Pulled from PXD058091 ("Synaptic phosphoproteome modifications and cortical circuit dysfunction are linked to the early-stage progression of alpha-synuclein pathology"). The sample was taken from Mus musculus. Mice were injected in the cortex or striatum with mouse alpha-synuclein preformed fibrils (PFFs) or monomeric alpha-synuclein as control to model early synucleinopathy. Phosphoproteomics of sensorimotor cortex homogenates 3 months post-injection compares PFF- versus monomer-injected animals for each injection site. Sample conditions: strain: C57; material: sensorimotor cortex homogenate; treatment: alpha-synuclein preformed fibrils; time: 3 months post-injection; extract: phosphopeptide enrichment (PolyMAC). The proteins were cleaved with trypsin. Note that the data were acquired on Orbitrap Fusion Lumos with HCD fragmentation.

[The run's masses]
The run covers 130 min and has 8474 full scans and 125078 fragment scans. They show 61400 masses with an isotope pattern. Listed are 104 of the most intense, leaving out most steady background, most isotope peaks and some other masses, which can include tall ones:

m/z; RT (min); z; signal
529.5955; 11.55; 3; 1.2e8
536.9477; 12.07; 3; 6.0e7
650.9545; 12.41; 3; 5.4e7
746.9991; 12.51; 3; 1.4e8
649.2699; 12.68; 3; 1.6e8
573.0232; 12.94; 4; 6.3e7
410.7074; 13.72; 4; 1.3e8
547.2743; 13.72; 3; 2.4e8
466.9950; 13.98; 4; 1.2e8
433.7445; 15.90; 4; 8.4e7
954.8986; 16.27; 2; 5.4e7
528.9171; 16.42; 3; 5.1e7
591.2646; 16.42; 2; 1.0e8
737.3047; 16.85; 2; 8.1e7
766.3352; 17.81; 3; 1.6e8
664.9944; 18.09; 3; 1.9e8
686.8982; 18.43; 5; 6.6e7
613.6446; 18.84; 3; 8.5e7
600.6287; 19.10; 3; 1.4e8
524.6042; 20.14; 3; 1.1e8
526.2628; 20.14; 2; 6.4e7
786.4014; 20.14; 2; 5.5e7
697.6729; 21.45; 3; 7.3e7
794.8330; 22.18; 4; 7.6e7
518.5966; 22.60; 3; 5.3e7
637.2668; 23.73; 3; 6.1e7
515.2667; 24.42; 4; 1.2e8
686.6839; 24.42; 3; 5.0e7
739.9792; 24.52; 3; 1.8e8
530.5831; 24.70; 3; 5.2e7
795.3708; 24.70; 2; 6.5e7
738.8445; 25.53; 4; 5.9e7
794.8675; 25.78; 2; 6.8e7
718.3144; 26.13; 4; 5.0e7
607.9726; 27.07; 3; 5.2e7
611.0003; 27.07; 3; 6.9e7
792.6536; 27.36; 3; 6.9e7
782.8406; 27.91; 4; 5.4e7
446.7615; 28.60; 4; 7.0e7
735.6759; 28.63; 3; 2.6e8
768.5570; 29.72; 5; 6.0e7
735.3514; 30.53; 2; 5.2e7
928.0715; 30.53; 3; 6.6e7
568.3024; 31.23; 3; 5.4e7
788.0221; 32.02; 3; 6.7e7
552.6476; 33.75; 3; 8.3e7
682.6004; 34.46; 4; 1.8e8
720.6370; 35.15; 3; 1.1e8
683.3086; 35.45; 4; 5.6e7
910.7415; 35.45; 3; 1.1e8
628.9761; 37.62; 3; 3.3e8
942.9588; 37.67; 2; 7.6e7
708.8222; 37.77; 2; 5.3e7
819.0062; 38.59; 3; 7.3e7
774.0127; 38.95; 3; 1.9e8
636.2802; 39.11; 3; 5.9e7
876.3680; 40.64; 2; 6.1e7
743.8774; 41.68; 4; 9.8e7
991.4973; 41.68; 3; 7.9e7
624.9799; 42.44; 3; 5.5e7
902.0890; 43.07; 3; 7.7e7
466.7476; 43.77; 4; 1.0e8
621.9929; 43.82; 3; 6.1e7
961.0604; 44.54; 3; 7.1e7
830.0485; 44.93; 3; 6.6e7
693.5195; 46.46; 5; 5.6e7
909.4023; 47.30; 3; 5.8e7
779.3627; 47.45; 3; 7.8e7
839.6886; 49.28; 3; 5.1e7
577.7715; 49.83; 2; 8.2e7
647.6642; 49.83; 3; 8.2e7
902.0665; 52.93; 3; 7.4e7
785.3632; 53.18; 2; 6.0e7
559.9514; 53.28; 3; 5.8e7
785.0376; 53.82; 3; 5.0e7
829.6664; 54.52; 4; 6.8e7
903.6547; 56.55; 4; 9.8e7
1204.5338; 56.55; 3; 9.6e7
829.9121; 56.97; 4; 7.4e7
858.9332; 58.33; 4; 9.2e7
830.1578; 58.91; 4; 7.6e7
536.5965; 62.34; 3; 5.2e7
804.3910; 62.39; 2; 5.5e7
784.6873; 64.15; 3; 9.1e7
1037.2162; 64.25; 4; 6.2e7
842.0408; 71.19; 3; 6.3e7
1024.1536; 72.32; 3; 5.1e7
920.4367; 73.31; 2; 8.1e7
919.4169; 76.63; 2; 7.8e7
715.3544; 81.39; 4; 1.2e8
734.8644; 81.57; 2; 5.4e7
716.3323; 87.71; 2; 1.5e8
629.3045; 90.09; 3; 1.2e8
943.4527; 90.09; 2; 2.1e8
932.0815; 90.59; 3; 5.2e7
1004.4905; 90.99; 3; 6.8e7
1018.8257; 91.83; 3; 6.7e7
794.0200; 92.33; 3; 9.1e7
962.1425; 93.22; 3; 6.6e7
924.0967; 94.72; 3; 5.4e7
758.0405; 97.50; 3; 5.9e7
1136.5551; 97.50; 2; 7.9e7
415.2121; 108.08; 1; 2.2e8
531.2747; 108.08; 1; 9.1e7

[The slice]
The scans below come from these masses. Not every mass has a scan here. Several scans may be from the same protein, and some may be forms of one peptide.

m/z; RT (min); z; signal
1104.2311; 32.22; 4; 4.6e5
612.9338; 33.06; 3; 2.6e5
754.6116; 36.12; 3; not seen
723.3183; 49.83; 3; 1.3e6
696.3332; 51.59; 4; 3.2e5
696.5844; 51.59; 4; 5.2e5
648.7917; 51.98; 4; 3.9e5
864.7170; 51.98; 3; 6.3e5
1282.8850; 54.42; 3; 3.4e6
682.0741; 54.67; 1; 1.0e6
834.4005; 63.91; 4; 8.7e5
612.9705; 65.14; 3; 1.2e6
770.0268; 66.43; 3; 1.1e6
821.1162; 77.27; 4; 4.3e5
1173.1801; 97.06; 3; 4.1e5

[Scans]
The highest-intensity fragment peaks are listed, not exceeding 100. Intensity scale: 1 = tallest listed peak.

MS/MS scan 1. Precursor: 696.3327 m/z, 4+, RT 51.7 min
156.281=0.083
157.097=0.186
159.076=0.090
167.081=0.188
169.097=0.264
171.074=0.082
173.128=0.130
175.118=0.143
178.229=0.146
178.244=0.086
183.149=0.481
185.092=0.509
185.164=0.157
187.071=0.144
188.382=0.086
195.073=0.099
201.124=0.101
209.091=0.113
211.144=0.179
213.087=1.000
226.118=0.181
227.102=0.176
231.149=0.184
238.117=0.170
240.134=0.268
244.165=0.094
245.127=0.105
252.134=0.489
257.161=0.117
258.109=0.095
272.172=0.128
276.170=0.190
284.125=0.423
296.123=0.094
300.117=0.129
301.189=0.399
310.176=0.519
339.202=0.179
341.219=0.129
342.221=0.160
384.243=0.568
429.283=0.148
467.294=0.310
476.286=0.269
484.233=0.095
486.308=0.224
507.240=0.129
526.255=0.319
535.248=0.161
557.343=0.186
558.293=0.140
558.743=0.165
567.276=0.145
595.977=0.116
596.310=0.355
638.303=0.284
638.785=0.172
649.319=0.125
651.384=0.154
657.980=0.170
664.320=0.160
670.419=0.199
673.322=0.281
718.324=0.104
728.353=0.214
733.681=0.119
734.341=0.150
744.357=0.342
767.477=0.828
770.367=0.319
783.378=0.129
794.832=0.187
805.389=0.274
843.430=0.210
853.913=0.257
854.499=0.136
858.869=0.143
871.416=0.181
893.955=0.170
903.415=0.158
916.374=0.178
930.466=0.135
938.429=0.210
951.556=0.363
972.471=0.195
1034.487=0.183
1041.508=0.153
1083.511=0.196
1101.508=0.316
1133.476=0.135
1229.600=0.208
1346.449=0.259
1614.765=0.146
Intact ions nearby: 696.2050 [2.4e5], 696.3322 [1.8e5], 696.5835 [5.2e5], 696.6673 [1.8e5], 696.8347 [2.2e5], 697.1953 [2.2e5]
Candidate peptides:
- KFPIPGHS[Phospho]GDLGDGEEDPSPIQKPGK - 90%
Fragment matches:
y(7) 767.477
y(7)++ 384.243
y(3) 301.189
y(9) 951.556
y(9)++ 476.286
b(4) 486.308
y(6) 670.419
b(2) 276.170
y(5) 557.343
int PIQ 339.202
b(17)++ 916.374
b(10)++ 558.743
int PSPIQK 651.384
y(4) 429.283
b(16)++ 858.869
y(8) 854.499
int DPS 300.117

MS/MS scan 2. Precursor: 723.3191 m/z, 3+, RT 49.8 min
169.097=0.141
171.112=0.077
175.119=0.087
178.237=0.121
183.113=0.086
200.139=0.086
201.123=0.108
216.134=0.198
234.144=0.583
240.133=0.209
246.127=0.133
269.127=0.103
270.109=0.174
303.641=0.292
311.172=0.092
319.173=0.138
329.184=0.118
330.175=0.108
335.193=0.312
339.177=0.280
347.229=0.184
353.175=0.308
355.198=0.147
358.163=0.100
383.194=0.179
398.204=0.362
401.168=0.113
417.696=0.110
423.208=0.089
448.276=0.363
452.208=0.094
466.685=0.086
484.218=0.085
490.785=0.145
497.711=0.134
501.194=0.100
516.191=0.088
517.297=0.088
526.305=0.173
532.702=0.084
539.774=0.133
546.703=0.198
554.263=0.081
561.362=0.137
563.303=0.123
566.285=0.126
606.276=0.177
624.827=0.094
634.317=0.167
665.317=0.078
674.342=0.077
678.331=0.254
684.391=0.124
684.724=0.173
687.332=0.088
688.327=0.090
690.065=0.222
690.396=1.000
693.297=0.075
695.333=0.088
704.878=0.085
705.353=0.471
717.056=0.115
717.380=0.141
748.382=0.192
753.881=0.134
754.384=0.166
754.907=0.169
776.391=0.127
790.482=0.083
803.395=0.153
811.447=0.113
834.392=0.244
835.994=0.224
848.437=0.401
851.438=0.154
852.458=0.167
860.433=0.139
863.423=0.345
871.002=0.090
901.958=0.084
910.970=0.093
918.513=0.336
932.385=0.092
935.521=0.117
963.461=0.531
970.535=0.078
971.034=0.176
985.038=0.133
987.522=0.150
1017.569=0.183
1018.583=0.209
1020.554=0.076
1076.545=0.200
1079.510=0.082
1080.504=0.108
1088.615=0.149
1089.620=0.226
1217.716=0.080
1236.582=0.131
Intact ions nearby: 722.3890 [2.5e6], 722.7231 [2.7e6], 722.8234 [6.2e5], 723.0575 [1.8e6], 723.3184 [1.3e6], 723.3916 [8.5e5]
Candidate peptides:
- ERHNS[Phospho]VEC[Carbamidomethyl]LDGLDDISTK - 95%
Fragment matches:
y(9) 963.461
y(8) 848.437
y(4) 448.276
y(3) 335.193
b(6)-H3PO4++ 353.175
b(5)-H3PO4++ 303.641
y(6) 678.331
b(7)-H3PO4 834.392
y(10) 1076.545
b(8)++ 546.703
b(5)-H3PO4 606.276
b(8)-H3PO4++ 497.711
y(11) 1236.582
y(5) 563.303
int DGLD 401.168
b(7)-H3PO4++ 417.696
b(4)++ 269.127
b(3) 423.208
b(7)++ 466.685

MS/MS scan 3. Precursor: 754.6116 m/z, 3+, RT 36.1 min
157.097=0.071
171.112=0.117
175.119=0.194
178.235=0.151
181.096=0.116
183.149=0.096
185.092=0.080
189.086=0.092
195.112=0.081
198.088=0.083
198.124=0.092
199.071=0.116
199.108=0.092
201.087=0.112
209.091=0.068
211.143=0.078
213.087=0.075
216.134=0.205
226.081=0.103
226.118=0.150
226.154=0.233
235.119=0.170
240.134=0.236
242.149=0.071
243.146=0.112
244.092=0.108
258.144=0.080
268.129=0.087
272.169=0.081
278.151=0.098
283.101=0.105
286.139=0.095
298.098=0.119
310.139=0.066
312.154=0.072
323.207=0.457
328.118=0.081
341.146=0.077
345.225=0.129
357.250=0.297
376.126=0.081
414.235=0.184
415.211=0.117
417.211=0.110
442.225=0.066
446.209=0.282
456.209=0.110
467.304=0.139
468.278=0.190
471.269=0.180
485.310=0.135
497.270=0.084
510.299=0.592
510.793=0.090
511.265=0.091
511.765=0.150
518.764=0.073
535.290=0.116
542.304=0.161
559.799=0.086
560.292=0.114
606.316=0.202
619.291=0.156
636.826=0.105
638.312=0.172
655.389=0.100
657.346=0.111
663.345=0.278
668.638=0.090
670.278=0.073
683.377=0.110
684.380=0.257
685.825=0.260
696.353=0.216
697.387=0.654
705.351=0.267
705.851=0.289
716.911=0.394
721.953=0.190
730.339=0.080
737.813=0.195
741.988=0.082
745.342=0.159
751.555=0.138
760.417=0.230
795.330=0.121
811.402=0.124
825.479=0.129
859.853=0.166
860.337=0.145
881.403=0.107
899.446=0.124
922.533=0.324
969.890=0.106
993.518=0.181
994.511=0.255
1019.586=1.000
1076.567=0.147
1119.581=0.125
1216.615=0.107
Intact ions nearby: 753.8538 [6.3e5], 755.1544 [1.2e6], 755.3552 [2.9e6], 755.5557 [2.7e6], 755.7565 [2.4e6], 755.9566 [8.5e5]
Candidate peptides:
- [Acetyl]-S[Phospho]NGYEDHMAEDC[Carbamidomethyl]RDDIGR - 75%
- [Acetyl]-SNGY[Phospho]EDHMAEDC[Carbamidomethyl]RDDIGR - 15%
Fragment matches for the first candidate:
y(7)++ 446.209
y(12)++ 737.813
y(1) 175.119
parent-H3PO4+++ 721.953
y(14)++ 859.853
y(3) 345.225
y(13)++ 795.330
y(16)++ 969.890
b(3)-H3PO4 283.101
b(2)-H3PO4 226.081

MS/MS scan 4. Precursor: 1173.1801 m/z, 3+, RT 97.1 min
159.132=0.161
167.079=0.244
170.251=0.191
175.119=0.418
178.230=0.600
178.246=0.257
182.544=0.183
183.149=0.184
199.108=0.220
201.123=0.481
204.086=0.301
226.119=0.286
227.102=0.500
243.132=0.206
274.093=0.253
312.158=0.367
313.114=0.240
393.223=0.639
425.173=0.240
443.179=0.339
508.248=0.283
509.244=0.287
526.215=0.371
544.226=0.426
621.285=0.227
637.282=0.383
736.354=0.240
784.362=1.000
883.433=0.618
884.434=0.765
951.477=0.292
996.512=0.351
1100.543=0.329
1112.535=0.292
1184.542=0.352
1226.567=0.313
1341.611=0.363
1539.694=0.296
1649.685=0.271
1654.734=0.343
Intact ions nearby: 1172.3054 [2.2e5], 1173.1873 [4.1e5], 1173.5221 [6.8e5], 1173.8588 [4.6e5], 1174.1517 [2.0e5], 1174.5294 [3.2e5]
Candidate peptides:
- EVPESET[Phospho]PVDTNLIELDTNDDDIVFEDFAR - 50%
- EVPES[Phospho]ETPVDTNLIELDTNDDDIVFEDFAR - 25%
- EVPESETPVDTNLIELDT[Phospho]NDDDIVFEDFAR - 5%
- EVPESETPVDT[Phospho]NLIELDTNDDDIVFEDFAR - 5%
Fragment matches for the first candidate:
y(6) 784.362
y(3) 393.223
y(7) 883.433
a(2) 201.123
y(1) 175.119
y(8) 996.512
int PESE 443.179
y(10) 1226.567
y(4) 508.248

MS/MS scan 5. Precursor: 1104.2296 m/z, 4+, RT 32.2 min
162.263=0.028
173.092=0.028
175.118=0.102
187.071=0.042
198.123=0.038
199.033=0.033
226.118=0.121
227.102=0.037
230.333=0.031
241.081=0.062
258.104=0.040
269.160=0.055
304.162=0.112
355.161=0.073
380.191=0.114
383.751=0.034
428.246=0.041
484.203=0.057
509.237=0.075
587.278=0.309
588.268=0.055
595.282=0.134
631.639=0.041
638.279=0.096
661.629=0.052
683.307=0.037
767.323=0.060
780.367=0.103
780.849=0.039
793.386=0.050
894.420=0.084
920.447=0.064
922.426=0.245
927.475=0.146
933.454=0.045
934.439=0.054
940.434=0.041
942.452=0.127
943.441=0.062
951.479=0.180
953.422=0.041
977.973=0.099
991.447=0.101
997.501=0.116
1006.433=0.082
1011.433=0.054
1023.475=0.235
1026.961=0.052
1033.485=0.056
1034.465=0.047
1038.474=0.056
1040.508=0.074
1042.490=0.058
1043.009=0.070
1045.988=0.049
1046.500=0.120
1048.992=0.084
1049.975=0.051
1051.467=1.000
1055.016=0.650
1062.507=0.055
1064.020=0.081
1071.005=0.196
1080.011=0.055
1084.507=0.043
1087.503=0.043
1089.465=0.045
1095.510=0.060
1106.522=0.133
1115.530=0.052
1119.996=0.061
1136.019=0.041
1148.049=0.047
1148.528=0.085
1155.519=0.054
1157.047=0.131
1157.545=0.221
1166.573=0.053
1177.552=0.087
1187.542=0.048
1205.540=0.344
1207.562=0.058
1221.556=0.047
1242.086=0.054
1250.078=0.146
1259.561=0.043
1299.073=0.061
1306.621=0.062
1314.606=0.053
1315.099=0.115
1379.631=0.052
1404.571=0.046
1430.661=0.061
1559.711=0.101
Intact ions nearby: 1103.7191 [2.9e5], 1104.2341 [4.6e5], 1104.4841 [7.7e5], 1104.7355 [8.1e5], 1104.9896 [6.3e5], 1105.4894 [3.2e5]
Candidate peptides:
- [Gln->pyro-Glu]-QTPERPTEEPGPQEEEGETAGEAPQVHHAATERTS[Phospho]PGEER - 75%
- [Gln->pyro-Glu]-QTPERPTEEPGPQEEEGETAGEAPQVHHAATERT[Phospho]SPGEER - 10%
Fragment matches for the first candidate:
b(9) 1051.467
b(11) 1205.540
y(5) 587.278
b(8) 922.426
a(9) 1023.475
y(22)-H3PO4++ iso1 1157.545
y(20)-H3PO4++ 1071.005
y(24)-H3PO4++ 1250.078
b(5) 595.282
y(21)-H3PO4++ 1106.522
y(22)-H3PO4++ 1157.047
y(17)-H3PO4++ 942.452
int PQ 226.118
y(25)-H3PO4++ iso1 1315.099
int PGPQ 380.191
y(2) 304.162
y(1) 175.118
y(17)++ 991.447
b(14) 1559.711
y(18)-H3PO4++ 977.973
int PGPQEE 638.279
a(11) 1177.552
b(10) 1148.528
int PGPQE 509.237
int PQE 355.161
b(13) 1430.661
y(20)++ 1119.996
y(24)++ 1299.073
y(9)-H3PO4 1042.490
int PQEE 484.203
y(21)++ 1155.519
y(8) 1011.433
y(25)-H3PO4++ 1314.606
y(18)++ 1026.961
b(7) 793.386
b(11)-H2O 1187.542
y(23)-H3PO4++ 1221.556
y(30)+++ 1089.465
int EG 187.071
int PQ-CO 198.123
int PE 227.102
int TA 173.092

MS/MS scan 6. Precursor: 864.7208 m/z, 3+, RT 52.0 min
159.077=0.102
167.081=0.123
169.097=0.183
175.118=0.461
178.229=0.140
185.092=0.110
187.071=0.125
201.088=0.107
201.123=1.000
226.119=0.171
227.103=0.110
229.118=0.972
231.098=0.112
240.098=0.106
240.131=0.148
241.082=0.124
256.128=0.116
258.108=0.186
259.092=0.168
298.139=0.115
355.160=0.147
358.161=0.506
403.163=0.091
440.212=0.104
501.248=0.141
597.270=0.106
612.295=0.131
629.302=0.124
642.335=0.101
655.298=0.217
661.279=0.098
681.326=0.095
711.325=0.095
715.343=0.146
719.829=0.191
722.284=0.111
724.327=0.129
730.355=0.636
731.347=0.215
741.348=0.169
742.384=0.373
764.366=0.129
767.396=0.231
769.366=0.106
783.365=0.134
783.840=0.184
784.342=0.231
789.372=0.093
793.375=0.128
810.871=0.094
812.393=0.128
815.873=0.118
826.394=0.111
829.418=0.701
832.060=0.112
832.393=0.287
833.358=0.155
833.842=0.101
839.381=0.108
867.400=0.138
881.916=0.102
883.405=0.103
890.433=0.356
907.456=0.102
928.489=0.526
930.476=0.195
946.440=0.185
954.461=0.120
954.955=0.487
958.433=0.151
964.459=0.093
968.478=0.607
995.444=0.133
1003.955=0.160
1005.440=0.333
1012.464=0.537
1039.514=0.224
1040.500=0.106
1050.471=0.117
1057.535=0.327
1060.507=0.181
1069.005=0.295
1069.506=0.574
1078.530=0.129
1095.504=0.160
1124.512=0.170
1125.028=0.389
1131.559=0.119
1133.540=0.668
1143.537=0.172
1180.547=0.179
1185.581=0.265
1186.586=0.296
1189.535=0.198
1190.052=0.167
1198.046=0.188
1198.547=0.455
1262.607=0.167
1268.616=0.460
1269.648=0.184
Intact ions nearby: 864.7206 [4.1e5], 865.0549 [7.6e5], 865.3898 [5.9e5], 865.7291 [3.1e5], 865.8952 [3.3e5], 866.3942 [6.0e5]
Candidate peptides:
- VEELDESRHMT[Phospho]QEVVTQYYR - 98%
Fragment matches:
a(2) 201.123
b(2) 229.118
y(6) 829.418
y(18)-H3PO4++ 1133.540
y(5) 730.355
y(17)-H3PO4++ iso1 1069.506
y(16)-H3PO4++ 1012.464
y(7) 928.489
b(3) 358.161
y(15)-H3PO4++ 954.955
y(1) 175.118
y(10)-H3PO4 1268.616
y(19)-H3PO4++ iso1 1198.547
y(14)-H3PO4++ 890.433
y(8) 1057.535
y(9) iso1 1186.586
y(17)-H3PO4++ 1069.005
parent-H3PO4+++ iso1 832.393
y(9) 1185.581
b(7)-H2O 784.342
y(8)-H2O 1039.514
b(11)-H3PO4++ 655.298
y(19)-H3PO4++ 1198.046
int QE 258.108
b(13)-H3PO4++ 783.840
int EE 259.092
b(9) 1095.504
y(15)++ 1003.955
b(8) 958.433
y(3) 501.248
y(15)-NH3++ 995.444
y(6)-NH3 812.393
int EE-H2O 241.082
y(4) 629.302
int EE-CO 231.098
parent-H3PO4+++ 832.060
int QE-H2O 240.098
y(8)-NH3 1040.500

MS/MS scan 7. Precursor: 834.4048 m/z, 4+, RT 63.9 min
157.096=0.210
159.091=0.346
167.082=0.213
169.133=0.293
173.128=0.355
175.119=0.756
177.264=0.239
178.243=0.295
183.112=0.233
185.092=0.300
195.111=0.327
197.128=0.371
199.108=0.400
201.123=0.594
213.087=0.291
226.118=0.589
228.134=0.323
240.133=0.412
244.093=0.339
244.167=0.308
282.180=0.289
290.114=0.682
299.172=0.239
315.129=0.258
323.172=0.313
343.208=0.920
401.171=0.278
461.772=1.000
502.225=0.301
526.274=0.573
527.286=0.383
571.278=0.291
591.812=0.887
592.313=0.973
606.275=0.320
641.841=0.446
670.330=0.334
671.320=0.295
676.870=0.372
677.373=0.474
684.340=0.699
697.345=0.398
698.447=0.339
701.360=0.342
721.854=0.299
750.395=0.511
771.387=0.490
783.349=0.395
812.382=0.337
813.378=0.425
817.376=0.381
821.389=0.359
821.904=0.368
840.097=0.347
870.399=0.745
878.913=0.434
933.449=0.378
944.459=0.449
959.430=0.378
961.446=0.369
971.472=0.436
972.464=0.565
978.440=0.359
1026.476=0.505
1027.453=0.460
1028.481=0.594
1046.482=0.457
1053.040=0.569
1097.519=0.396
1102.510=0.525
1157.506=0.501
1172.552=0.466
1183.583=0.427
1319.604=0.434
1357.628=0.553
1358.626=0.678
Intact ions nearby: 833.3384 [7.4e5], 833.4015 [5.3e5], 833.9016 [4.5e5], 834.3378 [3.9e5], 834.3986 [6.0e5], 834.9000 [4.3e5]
Candidate peptides:
- KLETLLHSMEVAQNGVAKEEGTGESAGGS[Phospho]PAR as its M+1 isotope - 90%
Fragment matches:
b(8)++ 461.772
b(10)++ iso1 592.313
y(3) 343.208
b(10)++ 591.812
y(1) 175.119
y(18)++ 870.399
y(8)-H3PO4 684.340
y(12)-H3PO4 1028.481
y(6)-H3PO4 526.274
y(13)-H3PO4 1157.506
b(12)++ iso1 677.373
y(11)-H3PO4 971.472
b(22)++ 1183.583
y(9)-H3PO4 813.378
b(9)++ 527.286
b(12)++ 676.870
y(18)-H3PO4++ 821.389
b(6) 698.447
int GVA 228.134
int VAQ 299.172

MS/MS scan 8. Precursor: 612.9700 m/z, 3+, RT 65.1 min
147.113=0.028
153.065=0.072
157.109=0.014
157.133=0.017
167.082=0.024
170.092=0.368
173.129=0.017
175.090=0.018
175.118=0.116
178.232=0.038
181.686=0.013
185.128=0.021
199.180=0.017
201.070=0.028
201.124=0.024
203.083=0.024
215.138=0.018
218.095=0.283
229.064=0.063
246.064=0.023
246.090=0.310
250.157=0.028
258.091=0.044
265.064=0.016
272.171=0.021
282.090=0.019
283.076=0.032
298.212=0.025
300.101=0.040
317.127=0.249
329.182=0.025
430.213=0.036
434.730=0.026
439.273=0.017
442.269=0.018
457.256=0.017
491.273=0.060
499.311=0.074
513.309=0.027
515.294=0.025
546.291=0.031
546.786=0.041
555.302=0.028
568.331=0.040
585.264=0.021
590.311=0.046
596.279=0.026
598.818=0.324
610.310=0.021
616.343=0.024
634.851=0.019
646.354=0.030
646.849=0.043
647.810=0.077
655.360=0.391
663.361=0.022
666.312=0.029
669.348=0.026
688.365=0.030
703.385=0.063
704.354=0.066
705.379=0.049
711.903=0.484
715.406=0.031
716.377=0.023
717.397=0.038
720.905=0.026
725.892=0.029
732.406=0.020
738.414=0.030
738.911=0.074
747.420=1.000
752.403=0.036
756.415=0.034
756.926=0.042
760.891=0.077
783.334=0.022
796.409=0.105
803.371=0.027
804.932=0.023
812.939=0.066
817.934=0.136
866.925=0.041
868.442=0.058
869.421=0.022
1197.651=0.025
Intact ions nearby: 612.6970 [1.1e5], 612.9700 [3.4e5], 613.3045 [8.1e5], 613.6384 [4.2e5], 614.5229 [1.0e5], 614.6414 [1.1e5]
Candidate peptides:
- NMALLSQLYHS[Phospho]PARR - 99%
Fragment matches:
y(13)-H3PO4++ 747.420
y(12)-H3PO4++ 711.903
y(11)-H3PO4++ 655.360
y(10)-H3PO4++ 598.818
b(2) 246.090
a(2) 218.095
b(3) 317.127
y(1) 175.118
y(13)++ 796.409
y(12)++ 760.891
y(10)++ 647.810
y(4) 499.311
y(11)++ 704.354
y(14)-H3PO4++ 812.939
b(2)-NH3 229.064
y(8)-H3PO4++ 491.273
y(7)-H3PO4 868.442
y(6)-H3PO4 705.379
b(3)-NH3 300.101
y(5)-H3PO4 568.331
b(4) 430.213
y(5) 666.312
y(9)-H3PO4++ 555.302
y(4)++ 250.157
y(6) 803.371
y(7)-H3PO4++ 434.730
b(12)-H3PO4++ 669.348
int ALL 298.212
int LSQ 329.182
int LS 201.124
int MA 203.083
int AL 185.128
int LLSQ 442.269
int MA-CO 175.090
int AL-CO 157.133
int LS-CO 173.129
y(1)-H2O 157.109

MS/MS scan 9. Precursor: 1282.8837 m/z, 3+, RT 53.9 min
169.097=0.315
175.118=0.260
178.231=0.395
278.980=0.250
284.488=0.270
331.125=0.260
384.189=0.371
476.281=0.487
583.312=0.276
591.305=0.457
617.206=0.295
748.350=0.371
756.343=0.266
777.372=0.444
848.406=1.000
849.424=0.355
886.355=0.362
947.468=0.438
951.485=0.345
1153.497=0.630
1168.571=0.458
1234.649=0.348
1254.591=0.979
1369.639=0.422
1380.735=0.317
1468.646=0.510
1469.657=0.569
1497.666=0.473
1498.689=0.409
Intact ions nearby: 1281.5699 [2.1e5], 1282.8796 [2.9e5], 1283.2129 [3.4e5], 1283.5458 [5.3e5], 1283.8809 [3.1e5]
Candidate peptides:
- LSDPAVC[Carbamidomethyl]GDRQPGDPS[Phospho]NTSAEDGADSGYVAADDTLSR - 35%
- LSDPAVC[Carbamidomethyl]GDRQPGDPSNTS[Phospho]AEDGADSGYVAADDTLSR - 35%
- LSDPAVC[Carbamidomethyl]GDRQPGDPSNT[Phospho]SAEDGADSGYVAADDTLSR - 20%
Fragment matches for the first candidate:
y(8) 848.406
y(12) 1254.591
b(14) iso1 1469.657
b(14) 1468.646
y(4) 476.281
y(15) 1497.666
y(5) 591.305
y(7) 777.372
y(9) 947.468
y(13) 1369.639
int PA 169.097
b(6) 583.312
y(1) 175.118
int GADS 331.125

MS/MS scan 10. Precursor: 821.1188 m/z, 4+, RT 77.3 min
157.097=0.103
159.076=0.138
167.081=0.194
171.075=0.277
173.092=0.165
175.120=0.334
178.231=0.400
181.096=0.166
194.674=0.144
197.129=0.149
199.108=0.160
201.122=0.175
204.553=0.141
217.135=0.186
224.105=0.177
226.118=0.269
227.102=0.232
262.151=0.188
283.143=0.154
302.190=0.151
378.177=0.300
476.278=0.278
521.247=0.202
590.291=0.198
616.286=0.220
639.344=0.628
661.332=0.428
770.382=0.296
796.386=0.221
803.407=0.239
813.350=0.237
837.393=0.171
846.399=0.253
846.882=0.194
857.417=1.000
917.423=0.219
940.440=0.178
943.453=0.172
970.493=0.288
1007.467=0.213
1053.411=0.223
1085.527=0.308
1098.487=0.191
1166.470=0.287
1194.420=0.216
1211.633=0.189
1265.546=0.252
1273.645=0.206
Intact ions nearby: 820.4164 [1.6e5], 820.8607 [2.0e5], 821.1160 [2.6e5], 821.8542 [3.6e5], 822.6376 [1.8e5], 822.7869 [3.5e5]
Candidate peptides:
- GSSEAS[Phospho]PSRDASPGGPGGPGFASTDISMYTLSR as its M+2 isotope - 45%
- GSSEASPSRDAS[Phospho]PGGPGGPGFASTDISMYTLSR as its M+2 isotope - 15%
- GS[Phospho]SEASPSRDASPGGPGGPGFASTDISMYTLSR as its M+2 isotope - 10%
- GSS[Phospho]EASPSRDASPGGPGGPGFASTDISMYTLSR as its M+2 isotope - 10%
Fragment matches for the first candidate:
y(7) 857.417
y(5) 639.344
y(1) 175.120
y(9) 1085.527
y(6) 770.382
y(8) 970.493
y(4) 476.278
b(12)-H2O 1194.420
y(2) 262.151

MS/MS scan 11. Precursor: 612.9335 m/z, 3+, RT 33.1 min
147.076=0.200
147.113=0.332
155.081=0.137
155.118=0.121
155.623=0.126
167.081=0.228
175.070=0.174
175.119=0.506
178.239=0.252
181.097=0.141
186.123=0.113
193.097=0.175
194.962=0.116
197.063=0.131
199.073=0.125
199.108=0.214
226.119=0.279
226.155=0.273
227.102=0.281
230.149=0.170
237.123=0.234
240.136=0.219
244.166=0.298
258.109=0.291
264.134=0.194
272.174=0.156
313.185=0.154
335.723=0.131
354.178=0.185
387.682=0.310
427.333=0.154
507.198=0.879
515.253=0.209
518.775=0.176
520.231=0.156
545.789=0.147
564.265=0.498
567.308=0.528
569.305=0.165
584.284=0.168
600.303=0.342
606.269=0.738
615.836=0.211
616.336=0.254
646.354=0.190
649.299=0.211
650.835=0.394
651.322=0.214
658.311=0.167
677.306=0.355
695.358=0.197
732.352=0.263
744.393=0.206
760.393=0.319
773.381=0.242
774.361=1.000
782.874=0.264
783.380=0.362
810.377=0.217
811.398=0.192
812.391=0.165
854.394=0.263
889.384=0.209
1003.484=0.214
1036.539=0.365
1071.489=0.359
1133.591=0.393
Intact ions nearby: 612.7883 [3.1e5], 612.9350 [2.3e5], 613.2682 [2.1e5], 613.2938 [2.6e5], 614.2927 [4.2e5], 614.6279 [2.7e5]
Candidate peptides:
- SSTYTKLS[Phospho]DPAVC[Carbamidomethyl]GDR - 98%
Fragment matches:
y(7) 774.361
y(4) 507.198
y(5) 606.269
y(1) 175.119
y(14)-H3PO4++ iso1 783.380
y(10)-H3PO4 1071.489
y(6) 677.306
y(11)-H3PO4++ 600.303
y(7)++ 387.682
b(3)-H2O 258.109
y(14)-H3PO4++ 782.874
y(13)-H3PO4++ 732.352
y(8) 889.384
a(2) 147.076
b(2) 175.070

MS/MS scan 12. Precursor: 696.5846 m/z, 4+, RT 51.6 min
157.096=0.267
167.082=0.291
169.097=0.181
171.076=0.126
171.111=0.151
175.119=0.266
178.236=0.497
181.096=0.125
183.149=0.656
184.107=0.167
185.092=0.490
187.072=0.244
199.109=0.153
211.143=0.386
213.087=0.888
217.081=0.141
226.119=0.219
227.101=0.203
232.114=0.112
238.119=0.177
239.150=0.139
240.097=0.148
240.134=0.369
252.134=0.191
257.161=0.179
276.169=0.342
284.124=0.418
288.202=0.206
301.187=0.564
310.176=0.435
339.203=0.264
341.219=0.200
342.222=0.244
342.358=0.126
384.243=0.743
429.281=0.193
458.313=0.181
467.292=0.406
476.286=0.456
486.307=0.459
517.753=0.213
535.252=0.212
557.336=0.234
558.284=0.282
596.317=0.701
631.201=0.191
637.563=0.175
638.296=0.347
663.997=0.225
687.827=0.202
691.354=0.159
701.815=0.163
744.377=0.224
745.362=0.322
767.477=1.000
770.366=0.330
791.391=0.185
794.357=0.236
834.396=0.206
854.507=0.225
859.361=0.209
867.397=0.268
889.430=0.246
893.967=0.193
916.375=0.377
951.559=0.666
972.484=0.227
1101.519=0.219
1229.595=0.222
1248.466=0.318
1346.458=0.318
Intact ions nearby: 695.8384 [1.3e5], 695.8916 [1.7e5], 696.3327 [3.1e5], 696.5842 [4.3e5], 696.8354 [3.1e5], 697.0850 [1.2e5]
Candidate peptides:
- KFPIPGHS[Phospho]GDLGDGEEDPSPIQKPGK as its M+1 isotope - 90%
Fragment matches:
y(7) 767.477
y(7)++ 384.243
y(9) 951.559
y(3) 301.187
b(4) 486.307
y(9)++ 476.286
b(17)++ 916.375
b(2) 276.169
b(15)-H3PO4++ 745.362
b(17)-H3PO4++ 867.397
int PIQ 339.203
b(15)++ 794.357
y(5) 557.336
y(8) 854.507
b(11) 1229.595
y(4) 429.281
a(4) 458.313
y(13)++ 691.354

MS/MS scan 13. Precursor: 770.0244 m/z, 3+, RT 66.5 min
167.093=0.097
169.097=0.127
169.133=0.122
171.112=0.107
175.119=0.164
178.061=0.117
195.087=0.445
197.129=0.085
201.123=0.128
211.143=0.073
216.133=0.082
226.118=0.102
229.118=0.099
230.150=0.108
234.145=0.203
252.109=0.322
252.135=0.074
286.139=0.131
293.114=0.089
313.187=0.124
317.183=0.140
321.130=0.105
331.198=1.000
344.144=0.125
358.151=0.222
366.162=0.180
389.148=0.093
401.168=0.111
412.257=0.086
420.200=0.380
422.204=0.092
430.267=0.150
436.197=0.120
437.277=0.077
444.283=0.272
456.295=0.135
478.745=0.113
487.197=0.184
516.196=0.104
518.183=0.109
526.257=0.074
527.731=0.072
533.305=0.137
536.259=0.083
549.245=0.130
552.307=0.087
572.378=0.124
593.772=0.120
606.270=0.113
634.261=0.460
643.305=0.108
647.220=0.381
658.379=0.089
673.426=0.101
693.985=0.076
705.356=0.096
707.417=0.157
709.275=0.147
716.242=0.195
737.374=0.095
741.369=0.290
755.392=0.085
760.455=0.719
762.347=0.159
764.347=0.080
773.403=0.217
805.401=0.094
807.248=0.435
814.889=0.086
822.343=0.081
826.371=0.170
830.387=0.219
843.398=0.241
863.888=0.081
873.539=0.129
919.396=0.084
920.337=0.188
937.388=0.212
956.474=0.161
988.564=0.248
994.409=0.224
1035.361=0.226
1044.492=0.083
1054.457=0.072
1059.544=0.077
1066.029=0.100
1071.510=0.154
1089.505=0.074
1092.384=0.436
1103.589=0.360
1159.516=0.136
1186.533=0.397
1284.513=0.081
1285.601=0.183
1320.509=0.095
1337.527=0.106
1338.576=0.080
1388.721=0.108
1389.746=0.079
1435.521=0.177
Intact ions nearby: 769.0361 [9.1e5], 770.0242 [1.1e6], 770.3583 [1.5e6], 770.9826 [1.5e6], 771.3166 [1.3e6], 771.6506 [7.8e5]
Candidate peptides:
- HNS[Phospho]VEC[Carbamidomethyl]LDGLDDISTKLPSK - 99%
Fragment matches:
y(3) 331.198
y(7) 760.455
b(9) 1092.384
b(6) 807.248
b(5) 647.220
b(4)-H3PO4 420.200
y(10) 1103.589
b(2) 252.109
y(4) 444.283
y(9) 988.564
b(8) 1035.361
b(9)-H3PO4 994.409
b(8)-H3PO4 937.388
y(2) 234.145
b(7) 920.337
b(12) 1435.521
int ISTK 430.267
b(6)-H3PO4 709.275
int STK 317.183
int LDG 286.139
b(5)-H3PO4 549.245
y(8) 873.539
int IS 201.123
int LDD 344.144
y(5) 572.378
y(3)-H2O 313.187
int DGLD 401.168
b(4) 518.183
int TK 230.150
y(13) 1388.721
int GL 171.112
b(12)-H3PO4 1337.527
b(3)-H3PO4 321.130
y(6) 673.426
int VE 229.118
b(11) 1320.509
parent-H3PO4+++ 737.374
int VEC[Carbamidomethyl] 389.148
y(10)++ 552.307
y(2)-H2O 216.133
parent-NH3+++ 764.347
y(8)++ 437.277
int LP 211.143

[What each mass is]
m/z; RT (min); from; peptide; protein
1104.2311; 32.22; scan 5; [Gln->pyro-Glu]-QTPERPTEEPGPQEEEGETAGEAPQVHHAATERTS[Phospho]PGEER (site uncertain); Sptb
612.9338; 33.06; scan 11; SSTYTKLS[Phospho]DPAVC[Carbamidomethyl]GDR; Snph
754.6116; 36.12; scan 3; [Acetyl]-S[Phospho]NGYEDHMAEDC[Carbamidomethyl]RDDIGR (site uncertain); Elavl1
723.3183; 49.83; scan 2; ERHNS[Phospho]VEC[Carbamidomethyl]LDGLDDISTK; Kcnj3
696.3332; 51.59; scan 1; KFPIPGHS[Phospho]GDLGDGEEDPSPIQKPGK; Grip1
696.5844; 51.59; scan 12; KFPIPGHS[Phospho]GDLGDGEEDPSPIQKPGK as its M+1 isotope; Grip1
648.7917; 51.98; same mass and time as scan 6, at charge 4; VEELDESRHMT[Phospho]QEVVTQYYR; Nlk
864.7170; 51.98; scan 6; VEELDESRHMT[Phospho]QEVVTQYYR; Nlk
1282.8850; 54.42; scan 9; LSDPAVC[Carbamidomethyl]GDRQPGDPS[Phospho]NTSAEDGADSGYVAADDTLSR (site uncertain); Snph
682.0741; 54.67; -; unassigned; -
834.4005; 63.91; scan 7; KLETLLHSMEVAQNGVAKEEGTGESAGGS[Phospho]PAR as its M+1 isotope; Snph
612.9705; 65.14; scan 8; NMALLSQLYHS[Phospho]PARR; Elavl1
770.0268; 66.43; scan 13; HNS[Phospho]VEC[Carbamidomethyl]LDGLDDISTKLPSK; Kcnj3
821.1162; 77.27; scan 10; GSSEAS[Phospho]PSRDASPGGPGGPGFASTDISMYTLSR as its M+2 isotope (only a guess); Cacng8, if the peptide is right
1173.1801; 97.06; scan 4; EVPESET[Phospho]PVDTNLIELDTNDDDIVFEDFAR (site uncertain); Arrb1

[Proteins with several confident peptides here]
- Scans 2 and 13: 2 peptides of G protein-activated inward rectifier potassium channel 1 (Kcnj3, P63250). These scans cover residues 381-402 of its 501 residues.
- Scans 3 and 8: 2 peptides of ELAV-like protein 1 (Elavl1, P70372). These scans cover residues 2-19 and 192-206 of its 326 residues.
- Scans 7, 9 and 11: 3 peptides of Syntaphilin (Snph, Q80U23). These scans cover residues 176-207 and 212-254 of its 495 residues.